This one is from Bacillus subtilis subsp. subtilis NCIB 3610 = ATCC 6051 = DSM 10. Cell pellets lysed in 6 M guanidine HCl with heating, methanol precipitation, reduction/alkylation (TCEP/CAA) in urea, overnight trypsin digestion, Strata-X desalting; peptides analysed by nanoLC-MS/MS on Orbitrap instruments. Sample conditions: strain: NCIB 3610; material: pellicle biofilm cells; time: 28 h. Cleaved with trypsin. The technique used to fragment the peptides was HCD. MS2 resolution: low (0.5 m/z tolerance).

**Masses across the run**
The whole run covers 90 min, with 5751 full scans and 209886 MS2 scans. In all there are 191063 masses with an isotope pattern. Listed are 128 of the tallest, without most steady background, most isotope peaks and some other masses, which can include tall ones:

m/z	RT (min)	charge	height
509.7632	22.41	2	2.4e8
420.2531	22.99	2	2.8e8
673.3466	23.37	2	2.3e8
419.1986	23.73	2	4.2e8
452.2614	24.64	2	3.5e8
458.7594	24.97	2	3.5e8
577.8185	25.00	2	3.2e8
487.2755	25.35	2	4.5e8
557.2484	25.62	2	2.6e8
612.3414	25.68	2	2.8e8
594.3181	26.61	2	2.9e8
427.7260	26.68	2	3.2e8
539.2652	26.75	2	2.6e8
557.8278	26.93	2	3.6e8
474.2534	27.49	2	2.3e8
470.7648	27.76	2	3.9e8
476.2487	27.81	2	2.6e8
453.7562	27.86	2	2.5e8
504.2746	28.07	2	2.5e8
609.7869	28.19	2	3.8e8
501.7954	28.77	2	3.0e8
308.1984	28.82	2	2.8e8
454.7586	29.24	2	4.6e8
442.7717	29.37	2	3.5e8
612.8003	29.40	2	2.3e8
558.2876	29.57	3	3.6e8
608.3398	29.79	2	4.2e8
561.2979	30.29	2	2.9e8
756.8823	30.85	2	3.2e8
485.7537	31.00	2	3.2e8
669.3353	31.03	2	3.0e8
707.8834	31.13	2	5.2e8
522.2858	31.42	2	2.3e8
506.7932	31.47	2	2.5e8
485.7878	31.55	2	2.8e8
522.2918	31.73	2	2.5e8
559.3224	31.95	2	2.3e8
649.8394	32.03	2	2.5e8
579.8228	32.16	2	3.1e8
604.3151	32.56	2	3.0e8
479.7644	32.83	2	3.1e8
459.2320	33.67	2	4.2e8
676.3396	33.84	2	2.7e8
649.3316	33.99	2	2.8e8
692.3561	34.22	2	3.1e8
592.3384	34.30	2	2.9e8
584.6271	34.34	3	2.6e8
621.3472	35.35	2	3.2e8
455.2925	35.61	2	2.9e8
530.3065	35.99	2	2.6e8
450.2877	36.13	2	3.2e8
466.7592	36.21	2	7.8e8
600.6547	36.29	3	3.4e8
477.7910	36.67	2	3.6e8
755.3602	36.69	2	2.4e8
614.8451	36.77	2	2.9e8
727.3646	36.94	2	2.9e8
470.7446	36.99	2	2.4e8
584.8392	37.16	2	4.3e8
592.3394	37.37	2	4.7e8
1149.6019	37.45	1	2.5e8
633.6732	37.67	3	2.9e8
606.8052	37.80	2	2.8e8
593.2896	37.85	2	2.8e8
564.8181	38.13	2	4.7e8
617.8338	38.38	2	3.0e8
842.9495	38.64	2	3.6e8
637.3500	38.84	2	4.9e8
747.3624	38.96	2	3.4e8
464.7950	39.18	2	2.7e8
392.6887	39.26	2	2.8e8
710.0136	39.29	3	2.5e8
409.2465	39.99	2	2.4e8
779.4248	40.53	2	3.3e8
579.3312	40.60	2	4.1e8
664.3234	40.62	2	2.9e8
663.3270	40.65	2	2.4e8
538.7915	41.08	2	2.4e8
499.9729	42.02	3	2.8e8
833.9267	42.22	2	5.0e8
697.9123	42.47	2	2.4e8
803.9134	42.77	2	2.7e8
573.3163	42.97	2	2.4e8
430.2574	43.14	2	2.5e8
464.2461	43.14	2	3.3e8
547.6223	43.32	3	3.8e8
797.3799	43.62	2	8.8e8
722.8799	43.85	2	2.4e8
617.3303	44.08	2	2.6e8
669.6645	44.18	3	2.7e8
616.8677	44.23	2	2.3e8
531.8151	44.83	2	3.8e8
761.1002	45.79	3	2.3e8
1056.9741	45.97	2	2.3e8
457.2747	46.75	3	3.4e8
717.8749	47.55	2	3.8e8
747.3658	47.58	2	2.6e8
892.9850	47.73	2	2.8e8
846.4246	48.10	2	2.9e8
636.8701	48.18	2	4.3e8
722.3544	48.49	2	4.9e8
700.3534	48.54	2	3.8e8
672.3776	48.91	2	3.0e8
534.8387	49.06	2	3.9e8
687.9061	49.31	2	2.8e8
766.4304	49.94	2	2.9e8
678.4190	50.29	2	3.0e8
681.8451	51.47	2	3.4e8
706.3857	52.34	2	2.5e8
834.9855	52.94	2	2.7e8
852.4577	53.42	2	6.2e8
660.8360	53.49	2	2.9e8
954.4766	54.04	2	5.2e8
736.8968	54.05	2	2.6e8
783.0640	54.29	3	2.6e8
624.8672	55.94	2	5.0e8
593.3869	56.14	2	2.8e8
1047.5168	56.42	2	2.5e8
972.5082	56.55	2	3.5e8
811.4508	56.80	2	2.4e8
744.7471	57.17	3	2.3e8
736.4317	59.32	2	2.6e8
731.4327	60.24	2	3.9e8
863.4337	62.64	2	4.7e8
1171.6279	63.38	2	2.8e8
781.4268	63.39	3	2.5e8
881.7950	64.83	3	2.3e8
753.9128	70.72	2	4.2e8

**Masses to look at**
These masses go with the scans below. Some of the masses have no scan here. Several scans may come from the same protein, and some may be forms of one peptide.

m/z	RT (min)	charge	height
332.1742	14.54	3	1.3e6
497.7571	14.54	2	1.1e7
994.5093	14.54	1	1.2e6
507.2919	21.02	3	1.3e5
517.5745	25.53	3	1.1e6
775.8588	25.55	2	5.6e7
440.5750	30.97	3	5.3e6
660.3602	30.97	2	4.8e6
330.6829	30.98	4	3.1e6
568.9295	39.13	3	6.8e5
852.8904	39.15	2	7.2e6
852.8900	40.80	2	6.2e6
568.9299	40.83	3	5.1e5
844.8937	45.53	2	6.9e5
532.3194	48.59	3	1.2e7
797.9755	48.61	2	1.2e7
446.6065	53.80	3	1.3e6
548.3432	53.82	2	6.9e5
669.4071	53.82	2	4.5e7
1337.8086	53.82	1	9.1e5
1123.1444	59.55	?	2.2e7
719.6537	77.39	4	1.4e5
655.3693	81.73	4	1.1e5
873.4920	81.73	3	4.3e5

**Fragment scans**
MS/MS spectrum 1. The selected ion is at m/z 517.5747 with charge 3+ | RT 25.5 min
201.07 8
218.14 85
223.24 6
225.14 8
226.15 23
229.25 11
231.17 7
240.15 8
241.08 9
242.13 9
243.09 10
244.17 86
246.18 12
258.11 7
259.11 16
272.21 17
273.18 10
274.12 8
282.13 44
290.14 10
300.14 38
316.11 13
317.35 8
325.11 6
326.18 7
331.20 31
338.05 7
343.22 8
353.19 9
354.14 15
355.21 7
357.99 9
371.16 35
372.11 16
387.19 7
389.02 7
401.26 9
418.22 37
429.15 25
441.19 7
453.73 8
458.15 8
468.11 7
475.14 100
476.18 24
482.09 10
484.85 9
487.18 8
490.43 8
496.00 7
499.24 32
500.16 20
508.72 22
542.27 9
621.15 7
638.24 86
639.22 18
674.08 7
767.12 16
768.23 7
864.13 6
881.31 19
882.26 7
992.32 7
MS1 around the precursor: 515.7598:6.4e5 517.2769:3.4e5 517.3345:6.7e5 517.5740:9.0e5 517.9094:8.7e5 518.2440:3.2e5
Interpretation: AVEELQNEYGQDR - firm, 99%
Source protein: Peptidase T (pepT, P55179)
Peaks accounted for:
475.14: y4
638.24: y5
282.13: b3-H2O
300.14: b3
418.22: y3
429.15: b4
476.18: y4 M+1
881.31: y7
639.22: y5 M+1
290.14: y2
542.27: b5
458.15: y4-NH3
882.26: y7 M+1
621.15: y5-NH3
441.19: y7++
992.32: y8-NH3

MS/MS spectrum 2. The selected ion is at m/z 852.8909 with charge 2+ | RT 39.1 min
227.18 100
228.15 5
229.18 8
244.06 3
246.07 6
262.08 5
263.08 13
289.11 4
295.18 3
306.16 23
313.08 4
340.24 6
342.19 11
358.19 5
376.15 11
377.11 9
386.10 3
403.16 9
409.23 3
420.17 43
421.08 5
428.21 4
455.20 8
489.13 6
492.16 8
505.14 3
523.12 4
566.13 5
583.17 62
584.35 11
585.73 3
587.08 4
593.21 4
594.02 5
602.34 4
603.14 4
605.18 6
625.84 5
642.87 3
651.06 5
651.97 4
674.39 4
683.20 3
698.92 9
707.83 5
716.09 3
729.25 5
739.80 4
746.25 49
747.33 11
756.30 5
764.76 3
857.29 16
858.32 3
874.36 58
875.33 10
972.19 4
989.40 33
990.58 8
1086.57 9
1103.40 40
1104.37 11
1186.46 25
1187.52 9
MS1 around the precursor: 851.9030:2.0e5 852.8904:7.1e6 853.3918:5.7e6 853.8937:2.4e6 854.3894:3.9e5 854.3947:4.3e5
Interpretation: ILLDM(+15.99)NDQYYNMR - firm, 99%
Source protein: Peptidase T (pepT, P55179)
Peaks accounted for:
227.18: b2
583.17: y4
874.36: y6
746.25: y5
420.17: y3
1103.40: y8
989.40: y7
306.16: y2
857.29: y6-NH3
747.33: y5 M+1
1104.37: y8 M+1
875.33: y6 M+1
403.16: y3-NH3
455.20: b4
990.58: y7 M+1
340.24: b3
625.84: y9++
421.08: y3 M+1
729.25: y5-NH3
566.13: y4-NH3
602.34: b5
289.11: y2-NH3
739.80: y11++
683.20: y10++
858.32: y6-NH3 M+1

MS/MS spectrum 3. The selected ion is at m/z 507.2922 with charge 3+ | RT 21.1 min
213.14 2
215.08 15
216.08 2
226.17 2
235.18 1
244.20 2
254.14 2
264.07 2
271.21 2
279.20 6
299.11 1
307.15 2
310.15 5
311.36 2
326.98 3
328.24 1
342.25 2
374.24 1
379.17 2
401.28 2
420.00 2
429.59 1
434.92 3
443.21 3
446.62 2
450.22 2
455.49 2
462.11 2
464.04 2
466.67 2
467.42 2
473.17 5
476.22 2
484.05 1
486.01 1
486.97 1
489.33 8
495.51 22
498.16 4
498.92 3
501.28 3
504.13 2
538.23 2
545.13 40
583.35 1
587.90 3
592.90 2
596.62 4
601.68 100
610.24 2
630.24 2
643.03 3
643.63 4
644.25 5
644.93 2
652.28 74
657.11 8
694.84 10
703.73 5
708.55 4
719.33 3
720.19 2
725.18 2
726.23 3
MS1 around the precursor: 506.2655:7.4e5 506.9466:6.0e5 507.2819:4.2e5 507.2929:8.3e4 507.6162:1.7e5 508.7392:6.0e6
Interpretation: ITIK(+70.04)GNNVHPGTAK - tentative, 50%; or ITIKGNNVHPGTAK(+70.04) - speculative, 35%
The peaks do not settle the modification site.
Source protein: Peptidase T (pepT, P55179)
Peaks accounted for, taking the likeliest candidate:
601.68: b11++
652.28: b12++
215.08: b2
694.84: y13-H2O++
473.17: y5

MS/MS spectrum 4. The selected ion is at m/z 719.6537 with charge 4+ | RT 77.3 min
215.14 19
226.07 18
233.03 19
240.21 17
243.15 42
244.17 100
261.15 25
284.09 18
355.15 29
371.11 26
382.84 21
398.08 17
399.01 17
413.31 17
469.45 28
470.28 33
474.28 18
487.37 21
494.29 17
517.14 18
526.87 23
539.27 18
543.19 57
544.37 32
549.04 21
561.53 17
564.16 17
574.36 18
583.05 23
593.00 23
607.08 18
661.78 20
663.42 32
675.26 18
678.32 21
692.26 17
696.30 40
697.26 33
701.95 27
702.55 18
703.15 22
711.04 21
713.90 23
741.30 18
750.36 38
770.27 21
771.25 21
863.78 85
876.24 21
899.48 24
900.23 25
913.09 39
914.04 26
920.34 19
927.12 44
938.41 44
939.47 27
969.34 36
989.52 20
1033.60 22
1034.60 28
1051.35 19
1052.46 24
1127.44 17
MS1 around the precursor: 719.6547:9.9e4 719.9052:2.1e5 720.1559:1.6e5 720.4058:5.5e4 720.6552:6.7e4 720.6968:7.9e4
Interpretation: EKIEPVIEIVNIAK(+70.04)QAMENLGIEPK - speculative, 25%
Source protein: Peptidase T (pepT, P55179), if the peptide is right
Peaks accounted for:
244.17: y2
863.78: y15++
543.19: y5
938.41: b8
696.30: b6
913.09: y16++
750.36: y13++
969.34: y17++
355.15: y3-H2O
939.47: b8 M+1
371.11: b3
899.48: y8
678.32: b6-H2O
770.27: y7
989.52: b17++
226.07: y2-H2O

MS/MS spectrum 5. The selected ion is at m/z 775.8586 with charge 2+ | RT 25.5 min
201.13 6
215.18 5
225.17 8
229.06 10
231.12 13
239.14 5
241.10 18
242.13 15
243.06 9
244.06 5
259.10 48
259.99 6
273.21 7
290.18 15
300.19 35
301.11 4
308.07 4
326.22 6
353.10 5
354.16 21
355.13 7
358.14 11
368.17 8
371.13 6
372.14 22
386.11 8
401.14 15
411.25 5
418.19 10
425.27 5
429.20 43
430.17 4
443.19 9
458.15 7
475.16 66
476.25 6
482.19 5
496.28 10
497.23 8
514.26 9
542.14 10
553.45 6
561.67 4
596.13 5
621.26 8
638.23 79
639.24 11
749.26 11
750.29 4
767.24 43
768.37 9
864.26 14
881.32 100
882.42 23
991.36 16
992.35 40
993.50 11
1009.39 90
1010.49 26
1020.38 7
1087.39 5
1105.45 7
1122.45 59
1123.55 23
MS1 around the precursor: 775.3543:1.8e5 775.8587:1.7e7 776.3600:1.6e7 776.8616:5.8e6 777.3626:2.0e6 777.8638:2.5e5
Same neutral mass as scan 1, in a different charge state and at about the same time. Recurring here: that scan's b3, b4, b5, y2, y3, y4, y5 and y7.
Interpretation: AVEELQNEYGQDR - firm, 99%
Source protein: Peptidase T (pepT, P55179)
Peaks accounted for:
881.32: y7
1009.39: y8
638.23: y5
475.16: y4
1122.45: y9
767.24: y6
429.20: b4
992.35: y8-NH3
300.19: b3
1010.49: y8 M+1
1123.55: y9 M+1
882.42: y7 M+1
991.36: y8-H2O
290.18: y2
401.14: a4 or y3-NH3
864.26: y7-NH3
639.24: y5 M+1
993.50: y8-NH3 M+1
749.26: y6-H2O
542.14: b5
418.19: y3
496.28: y8-H2O++
768.37: y6 M+1
514.26: a5
621.26: y5-NH3
458.15: y4-NH3
476.25: y4 M+1
411.25: b4-H2O
430.17: b4 M+1
561.67: y9++

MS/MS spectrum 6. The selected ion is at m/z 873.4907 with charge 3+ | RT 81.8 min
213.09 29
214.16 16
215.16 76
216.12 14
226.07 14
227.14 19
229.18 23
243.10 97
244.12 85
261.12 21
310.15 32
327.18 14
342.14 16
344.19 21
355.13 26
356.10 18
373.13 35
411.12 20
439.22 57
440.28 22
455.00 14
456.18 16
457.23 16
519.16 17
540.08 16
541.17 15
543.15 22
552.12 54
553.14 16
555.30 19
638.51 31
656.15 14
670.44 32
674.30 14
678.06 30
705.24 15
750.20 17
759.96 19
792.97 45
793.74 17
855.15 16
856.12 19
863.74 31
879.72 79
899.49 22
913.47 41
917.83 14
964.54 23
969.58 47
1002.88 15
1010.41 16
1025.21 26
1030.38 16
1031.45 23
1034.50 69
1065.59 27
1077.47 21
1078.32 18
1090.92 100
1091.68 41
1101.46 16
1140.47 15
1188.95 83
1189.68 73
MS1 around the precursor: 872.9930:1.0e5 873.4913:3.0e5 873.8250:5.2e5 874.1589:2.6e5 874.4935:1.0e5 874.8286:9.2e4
Interpretation: unassigned

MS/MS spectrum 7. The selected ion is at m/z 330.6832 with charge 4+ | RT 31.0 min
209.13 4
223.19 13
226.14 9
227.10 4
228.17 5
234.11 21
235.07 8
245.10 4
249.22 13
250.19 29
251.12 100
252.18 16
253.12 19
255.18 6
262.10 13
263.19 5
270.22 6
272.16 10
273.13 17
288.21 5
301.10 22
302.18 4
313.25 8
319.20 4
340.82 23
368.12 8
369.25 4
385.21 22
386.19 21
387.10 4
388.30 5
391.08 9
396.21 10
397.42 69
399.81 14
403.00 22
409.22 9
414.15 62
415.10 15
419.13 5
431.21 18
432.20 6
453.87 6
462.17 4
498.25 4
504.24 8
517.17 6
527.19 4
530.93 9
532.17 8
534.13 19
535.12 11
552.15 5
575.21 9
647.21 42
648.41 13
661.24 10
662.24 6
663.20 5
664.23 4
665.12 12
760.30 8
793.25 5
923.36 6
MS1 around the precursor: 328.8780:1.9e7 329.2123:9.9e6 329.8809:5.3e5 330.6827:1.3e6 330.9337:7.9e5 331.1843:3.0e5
Interpretation: LHYIIRDFDK - firm, 99%
Source protein: Peptidase T (pepT, P55179)
Peaks accounted for:
251.12: b2
397.42: y6++
414.15: b3
340.82: y5++
403.00: y9+++
415.10: b3 M+1
262.10: y2
223.19: a2
396.21: b3-H2O
391.08: y3-H2O
409.22: y3
453.87: y7++
793.25: y6
527.19: b4
245.10: y2-NH3

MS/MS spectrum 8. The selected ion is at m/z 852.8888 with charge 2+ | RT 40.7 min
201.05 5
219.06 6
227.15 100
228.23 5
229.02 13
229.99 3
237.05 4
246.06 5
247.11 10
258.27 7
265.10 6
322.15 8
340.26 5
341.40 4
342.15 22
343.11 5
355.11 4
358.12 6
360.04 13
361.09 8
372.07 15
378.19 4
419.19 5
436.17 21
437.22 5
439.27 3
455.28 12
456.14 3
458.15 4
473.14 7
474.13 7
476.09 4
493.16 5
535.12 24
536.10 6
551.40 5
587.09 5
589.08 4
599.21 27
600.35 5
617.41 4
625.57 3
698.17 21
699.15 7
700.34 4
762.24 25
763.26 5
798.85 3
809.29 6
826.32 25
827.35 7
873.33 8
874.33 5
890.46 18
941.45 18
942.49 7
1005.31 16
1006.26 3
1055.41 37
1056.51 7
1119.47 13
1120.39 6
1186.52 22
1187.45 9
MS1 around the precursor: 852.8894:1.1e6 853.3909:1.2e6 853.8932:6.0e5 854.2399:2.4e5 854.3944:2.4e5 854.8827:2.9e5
Same precursor as scan 2, but 2 min later. A modification may sit on another residue here, which would move the fragments between the two sites. The peaks in common include that scan's b2, b3 and b4.
Interpretation: ILLDMNDQYYNM(+15.99)R - firm, 99%
Source protein: Peptidase T (pepT, P55179)
Peaks accounted for:
227.15: b2
599.21: y4
762.24: y5
436.17: y3
890.46: y6
1005.31: y7
1119.47: y8
455.28: b4
322.15: y2
873.33: y6-NH3
1120.39: y8 M+1
600.35: y4 M+1
874.33: y6-NH3 M+1
763.26: y5 M+1
419.19: y3-NH3
340.26: b3
700.34: b6
1006.26: y7 M+1
456.14: b4 M+1

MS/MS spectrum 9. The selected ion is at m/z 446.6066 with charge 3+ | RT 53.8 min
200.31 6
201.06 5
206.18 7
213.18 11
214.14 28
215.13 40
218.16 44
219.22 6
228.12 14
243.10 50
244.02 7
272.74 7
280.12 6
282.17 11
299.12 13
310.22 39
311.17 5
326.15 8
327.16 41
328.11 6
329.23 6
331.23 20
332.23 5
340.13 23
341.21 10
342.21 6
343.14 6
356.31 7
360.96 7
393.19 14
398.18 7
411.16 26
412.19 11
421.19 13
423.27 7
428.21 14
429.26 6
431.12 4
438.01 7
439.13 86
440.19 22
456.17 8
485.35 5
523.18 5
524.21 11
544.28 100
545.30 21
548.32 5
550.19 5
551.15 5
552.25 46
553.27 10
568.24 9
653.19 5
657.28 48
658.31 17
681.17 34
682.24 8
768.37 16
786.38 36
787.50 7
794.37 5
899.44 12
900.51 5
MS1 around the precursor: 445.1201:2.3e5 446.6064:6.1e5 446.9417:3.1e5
Interpretation: IEPVIEIVNIAK - firm, 99%
Source protein: Peptidase T (pepT, P55179)
Peaks accounted for:
544.28: y5
439.13: b4
243.10: b2
657.28: y6
552.25: b5
218.16: y2
215.13: a2
786.38: y7
681.17: b6
411.16: a4
340.13: b3
440.19: b4 M+1
545.30: y5 M+1
331.23: y3
658.31: y6 M+1
768.37: y7-H2O
428.21: y4-NH3
421.19: b4-H2O
899.44: y8
553.27: b5 M+1
682.24: b6 M+1
787.50: y7 M+1
272.74: y5++
329.23: y6++
900.51: y8 M+1
548.32: y10++
794.37: b7

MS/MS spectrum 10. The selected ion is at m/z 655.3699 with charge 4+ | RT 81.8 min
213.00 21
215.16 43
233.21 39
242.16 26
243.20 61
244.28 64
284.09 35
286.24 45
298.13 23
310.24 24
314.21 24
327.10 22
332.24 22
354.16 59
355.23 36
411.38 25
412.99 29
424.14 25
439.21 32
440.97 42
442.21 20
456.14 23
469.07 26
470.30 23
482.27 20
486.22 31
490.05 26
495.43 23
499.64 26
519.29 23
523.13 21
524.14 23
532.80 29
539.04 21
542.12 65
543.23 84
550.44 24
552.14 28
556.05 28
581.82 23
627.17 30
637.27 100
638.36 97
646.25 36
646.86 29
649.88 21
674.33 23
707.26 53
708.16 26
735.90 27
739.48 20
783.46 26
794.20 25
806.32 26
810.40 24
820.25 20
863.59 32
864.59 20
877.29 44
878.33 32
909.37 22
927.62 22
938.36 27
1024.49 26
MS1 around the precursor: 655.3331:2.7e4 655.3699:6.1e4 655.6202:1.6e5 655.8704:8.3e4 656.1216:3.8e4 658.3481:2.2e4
Interpretation: no peptide assigned

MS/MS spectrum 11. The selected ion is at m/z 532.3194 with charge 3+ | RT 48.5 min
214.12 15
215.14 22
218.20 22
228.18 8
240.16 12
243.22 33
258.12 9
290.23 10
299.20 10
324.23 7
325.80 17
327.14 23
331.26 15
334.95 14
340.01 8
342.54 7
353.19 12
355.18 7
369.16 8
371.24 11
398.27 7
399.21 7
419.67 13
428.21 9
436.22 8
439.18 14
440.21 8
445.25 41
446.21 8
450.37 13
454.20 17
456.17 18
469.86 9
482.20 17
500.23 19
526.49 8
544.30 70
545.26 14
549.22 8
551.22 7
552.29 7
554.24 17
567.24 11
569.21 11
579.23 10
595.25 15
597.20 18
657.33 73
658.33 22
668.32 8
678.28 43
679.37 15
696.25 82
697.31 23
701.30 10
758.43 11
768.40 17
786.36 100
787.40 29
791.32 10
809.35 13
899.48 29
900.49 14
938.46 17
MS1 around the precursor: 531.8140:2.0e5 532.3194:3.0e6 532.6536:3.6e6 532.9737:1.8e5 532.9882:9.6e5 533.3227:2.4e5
Relative to scan 9, the neutral mass is about 257.14 Da heavier. Shared peaks include that scan's y2, y3, y5, y6, y7 and y8. Moved by the same mass: scan 9's b2 to 500.23 (b4 here), b3 to 597.20 (b5 here), b4 to 696.25 (b6 here), b5 to 809.35 (b7 here), b6 to 938.46 (b8 here).
Interpretation: EKIEPVIEIVNIAK - firm, 99%
Source protein: Peptidase T (pepT, P55179)
Peaks accounted for:
786.36: y7
696.25: b6
657.33: y6
544.30: y5
678.28: b6-H2O
445.25: y4
899.48: y8
787.40: y7 M+1
697.31: b6 M+1
218.20: y2
658.33: y6 M+1
500.23: b4
597.20: b5
482.20: b4-H2O
938.46: b8
331.26: y3
679.37: b6-H2O M+1
900.49: y8 M+1
545.26: y5 M+1
809.35: b7
450.37: y8++
353.19: b3-H2O
371.24: b3
579.23: b5-H2O
299.20: b5++
469.86: b8++
428.21: y4-NH3
258.12: b2
668.32: a6
446.21: y4 M+1

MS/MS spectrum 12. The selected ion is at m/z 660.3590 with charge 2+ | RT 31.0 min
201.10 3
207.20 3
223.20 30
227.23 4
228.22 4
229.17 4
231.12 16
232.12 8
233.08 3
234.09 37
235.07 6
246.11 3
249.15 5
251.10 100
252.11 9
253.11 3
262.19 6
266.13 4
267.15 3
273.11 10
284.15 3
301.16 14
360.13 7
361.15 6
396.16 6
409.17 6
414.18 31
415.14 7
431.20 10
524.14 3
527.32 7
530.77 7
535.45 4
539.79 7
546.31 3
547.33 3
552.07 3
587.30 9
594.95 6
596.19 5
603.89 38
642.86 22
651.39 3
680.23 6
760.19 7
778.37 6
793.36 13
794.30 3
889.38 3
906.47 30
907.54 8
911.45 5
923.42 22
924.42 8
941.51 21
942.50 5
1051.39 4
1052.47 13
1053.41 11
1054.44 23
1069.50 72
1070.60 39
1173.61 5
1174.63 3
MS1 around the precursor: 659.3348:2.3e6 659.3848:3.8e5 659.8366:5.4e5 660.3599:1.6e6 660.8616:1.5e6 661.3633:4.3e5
The same neutral mass as scan 7, in a different charge state and at about the same time. The peaks in common include that scan's b2, b3, b4, y2, y3 and y6.
Interpretation: LHYIIRDFDK - firm, 99%
Source protein: Peptidase T (pepT, P55179)
Peaks accounted for:
251.10: b2
1069.50: y8
1070.60: y8 M+1
603.89: y9++
414.18: b3
906.47: y7
223.20: a2
1052.47: y8-NH3
793.36: y6
1053.41: y8-NH3 M+1
587.30: b9++
907.54: y7 M+1
415.14: b3 M+1
527.32: b4
778.37: b6-H2O
396.16: b3-H2O
262.19: y2
680.23: y5
409.17: y3
911.45: b7
1173.61: b9
651.39: p-H2O++
794.30: y6 M+1
524.14: y4
1174.63: b9 M+1
889.38: y7-NH3

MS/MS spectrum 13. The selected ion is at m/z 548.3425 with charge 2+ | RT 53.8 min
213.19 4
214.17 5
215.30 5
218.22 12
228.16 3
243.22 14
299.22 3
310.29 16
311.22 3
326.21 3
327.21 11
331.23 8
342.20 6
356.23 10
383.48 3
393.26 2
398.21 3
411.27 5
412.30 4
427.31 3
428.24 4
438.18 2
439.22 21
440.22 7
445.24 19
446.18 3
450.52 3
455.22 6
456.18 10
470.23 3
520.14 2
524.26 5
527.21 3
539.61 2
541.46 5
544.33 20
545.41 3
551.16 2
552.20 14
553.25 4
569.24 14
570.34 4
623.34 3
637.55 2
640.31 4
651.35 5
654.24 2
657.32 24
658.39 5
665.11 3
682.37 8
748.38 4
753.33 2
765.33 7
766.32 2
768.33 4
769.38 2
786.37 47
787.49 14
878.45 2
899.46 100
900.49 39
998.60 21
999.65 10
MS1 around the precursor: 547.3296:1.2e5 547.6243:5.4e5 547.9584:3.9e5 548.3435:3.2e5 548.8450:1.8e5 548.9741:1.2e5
Compared with scan 9, the neutral mass is about 242.13 Da lighter. The two peak together, so the shorter may have broken off the longer in the ion source. Recurring here: scan 9's y2, y3, y5, y6, y7 and y8. Moved by the same mass: that scan's b5 to 310.29 (b3 here), b6 to 439.22 (b4 here), b7 to 552.20 (b5 here).
Interpretation: PVIEIVNIAK - firm, 99%
Source protein: Peptidase T (pepT, P55179)
Peaks accounted for:
899.46: y8
786.37: y7
900.49: y8 M+1
657.32: y6
439.22: b4
998.60: y9
544.33: y5
445.24: y4
310.29: b3
787.49: y7 M+1
552.20: b5
218.22: y2
999.65: y9 M+1
331.23: y3
440.22: b4 M+1
765.33: b7
651.35: b6
658.39: y6 M+1
411.27: a4
428.24: y4-NH3
748.38: b7-NH3
768.33: y7-H2O
553.25: b5 M+1
545.41: y5 M+1
446.18: y4 M+1
427.31: y4-H2O
878.45: b8
766.32: b7 M+1

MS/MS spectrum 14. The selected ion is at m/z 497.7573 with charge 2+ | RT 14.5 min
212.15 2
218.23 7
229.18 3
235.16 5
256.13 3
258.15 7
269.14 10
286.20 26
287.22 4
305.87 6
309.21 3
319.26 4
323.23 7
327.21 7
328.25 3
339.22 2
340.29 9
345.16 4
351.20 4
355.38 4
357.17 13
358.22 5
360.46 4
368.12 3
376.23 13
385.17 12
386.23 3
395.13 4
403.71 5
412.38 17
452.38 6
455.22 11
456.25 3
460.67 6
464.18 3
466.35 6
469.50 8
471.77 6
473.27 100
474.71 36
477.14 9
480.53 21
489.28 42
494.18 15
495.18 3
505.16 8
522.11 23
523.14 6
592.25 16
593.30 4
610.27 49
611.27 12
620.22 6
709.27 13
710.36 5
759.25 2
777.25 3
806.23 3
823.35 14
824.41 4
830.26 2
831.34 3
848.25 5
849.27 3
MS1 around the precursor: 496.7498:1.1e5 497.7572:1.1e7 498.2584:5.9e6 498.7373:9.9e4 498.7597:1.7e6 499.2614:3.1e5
Interpretation: GNNVHPGTAK - firm, 99%
Source protein: Peptidase T (pepT, P55179)
Peaks accounted for:
473.27: y5
610.27: y6
286.20: b3
522.11: b5
412.38: y8++
592.25: y6-H2O
823.35: y8
376.23: y4
709.27: y7
357.17: a4
611.27: y6 M+1
385.17: b4
455.22: y5-H2O
269.14: b3-NH3
505.16: b5-NH3
469.50: y9++
218.23: y2
258.15: a3
523.14: b5 M+1
710.36: y7 M+1
848.25: b9
824.41: y8 M+1
319.26: y3
831.34: b9-NH3
849.27: b9 M+1
386.23: b4 M+1
368.12: b4-NH3
777.25: b8
759.25: b8-H2O

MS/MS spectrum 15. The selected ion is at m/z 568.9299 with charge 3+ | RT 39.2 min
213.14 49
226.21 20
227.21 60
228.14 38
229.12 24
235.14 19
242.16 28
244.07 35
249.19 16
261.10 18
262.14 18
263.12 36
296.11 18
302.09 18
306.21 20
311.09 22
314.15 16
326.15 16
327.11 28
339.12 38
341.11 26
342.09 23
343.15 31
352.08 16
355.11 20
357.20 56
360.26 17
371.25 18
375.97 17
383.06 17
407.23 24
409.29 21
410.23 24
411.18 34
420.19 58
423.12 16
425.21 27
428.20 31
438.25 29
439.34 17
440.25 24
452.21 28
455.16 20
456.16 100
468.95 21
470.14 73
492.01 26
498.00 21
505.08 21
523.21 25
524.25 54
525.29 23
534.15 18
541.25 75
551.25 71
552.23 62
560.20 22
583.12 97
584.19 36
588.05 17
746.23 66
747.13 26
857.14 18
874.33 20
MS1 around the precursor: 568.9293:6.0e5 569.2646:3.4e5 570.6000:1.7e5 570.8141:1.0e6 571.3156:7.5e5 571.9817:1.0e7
The same neutral mass as scan 2, at another charge and at about the same time. Recurring here: that scan's b2, b4, y2, y3, y4, y5 and y6.
Interpretation: ILLDM(+15.99)NDQYYNMR - firm, 99%
Source protein: Peptidase T (pepT, P55179)
Peaks accounted for:
583.12: y4
746.23: y5
227.21: b2
420.19: y3
584.19: y4 M+1
747.13: y5 M+1
455.16: b4
874.33: y6
306.21: y2

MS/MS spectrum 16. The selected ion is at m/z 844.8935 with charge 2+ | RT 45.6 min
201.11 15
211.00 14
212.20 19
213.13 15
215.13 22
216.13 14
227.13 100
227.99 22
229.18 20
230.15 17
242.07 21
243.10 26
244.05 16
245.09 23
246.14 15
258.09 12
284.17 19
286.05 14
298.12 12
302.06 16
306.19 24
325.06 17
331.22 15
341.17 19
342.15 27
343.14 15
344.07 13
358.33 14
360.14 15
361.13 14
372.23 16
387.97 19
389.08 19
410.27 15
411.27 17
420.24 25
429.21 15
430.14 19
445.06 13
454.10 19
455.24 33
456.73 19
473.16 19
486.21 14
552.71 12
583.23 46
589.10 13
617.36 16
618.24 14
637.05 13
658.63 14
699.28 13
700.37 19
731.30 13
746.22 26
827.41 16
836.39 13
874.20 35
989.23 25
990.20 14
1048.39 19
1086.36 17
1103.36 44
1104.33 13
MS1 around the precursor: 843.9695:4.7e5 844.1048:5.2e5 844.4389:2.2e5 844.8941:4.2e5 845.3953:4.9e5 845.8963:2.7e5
Compared with scan 8, this peptide measures about 15.99 Da lighter. Recurring here: that scan's b2, b4 and b6. Shifted by that mass: scan 8's y2 to 306.19, y3 to 420.24, y4 to 583.23, y5 to 746.22, y6 to 874.20.
Interpretation: ILLDMNDQYYNMR - firm, 99%
Source protein: Peptidase T (pepT, P55179)
Peaks accounted for:
227.13: b2
583.23: y4
1103.36: y8
874.20: y6
455.24: b4
746.22: y5
989.23: y7
420.24: y3
306.19: y2
700.37: b6
1086.36: y8-NH3
990.20: y7 M+1
1104.33: y8 M+1

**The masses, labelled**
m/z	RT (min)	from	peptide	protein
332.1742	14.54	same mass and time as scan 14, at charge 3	GNNVHPGTAK	pepT
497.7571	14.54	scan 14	GNNVHPGTAK	pepT
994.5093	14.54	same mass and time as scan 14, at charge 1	GNNVHPGTAK	pepT
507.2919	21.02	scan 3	ITIK(+70.04)GNNVHPGTAK (site uncertain)	pepT
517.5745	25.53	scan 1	AVEELQNEYGQDR	pepT
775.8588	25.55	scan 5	AVEELQNEYGQDR	pepT
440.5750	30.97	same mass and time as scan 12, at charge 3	LHYIIRDFDK	pepT
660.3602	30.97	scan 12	LHYIIRDFDK	pepT
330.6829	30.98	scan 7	LHYIIRDFDK	pepT
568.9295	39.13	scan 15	ILLDM(+15.99)NDQYYNMR	pepT
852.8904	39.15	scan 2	ILLDM(+15.99)NDQYYNMR	pepT
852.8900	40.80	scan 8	ILLDMNDQYYNM(+15.99)R	pepT
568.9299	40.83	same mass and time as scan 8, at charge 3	ILLDMNDQYYNM(+15.99)R	pepT
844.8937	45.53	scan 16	ILLDMNDQYYNMR	pepT
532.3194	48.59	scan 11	EKIEPVIEIVNIAK	pepT
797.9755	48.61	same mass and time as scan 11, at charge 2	EKIEPVIEIVNIAK	pepT
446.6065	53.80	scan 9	IEPVIEIVNIAK	pepT
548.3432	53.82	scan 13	PVIEIVNIAK	pepT
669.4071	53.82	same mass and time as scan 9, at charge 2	IEPVIEIVNIAK	pepT
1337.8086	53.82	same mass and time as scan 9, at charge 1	IEPVIEIVNIAK	pepT
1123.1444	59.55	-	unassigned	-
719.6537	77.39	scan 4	EKIEPVIEIVNIAK(+70.04)QAMENLGIEPK (only a guess)	pepT, if the peptide is right
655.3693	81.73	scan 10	unassigned	-
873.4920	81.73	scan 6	unassigned	-

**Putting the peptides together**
- Scans 1, 2, 3, 5, 7, 8, 9, 11, 12, 13, 14, 15 and 16: 8 peptides of Peptidase T (pepT, P55179). These scans cover residues 218-231, 278-287 and 300-339 of its 410 residues. Scan 4 may belong here too.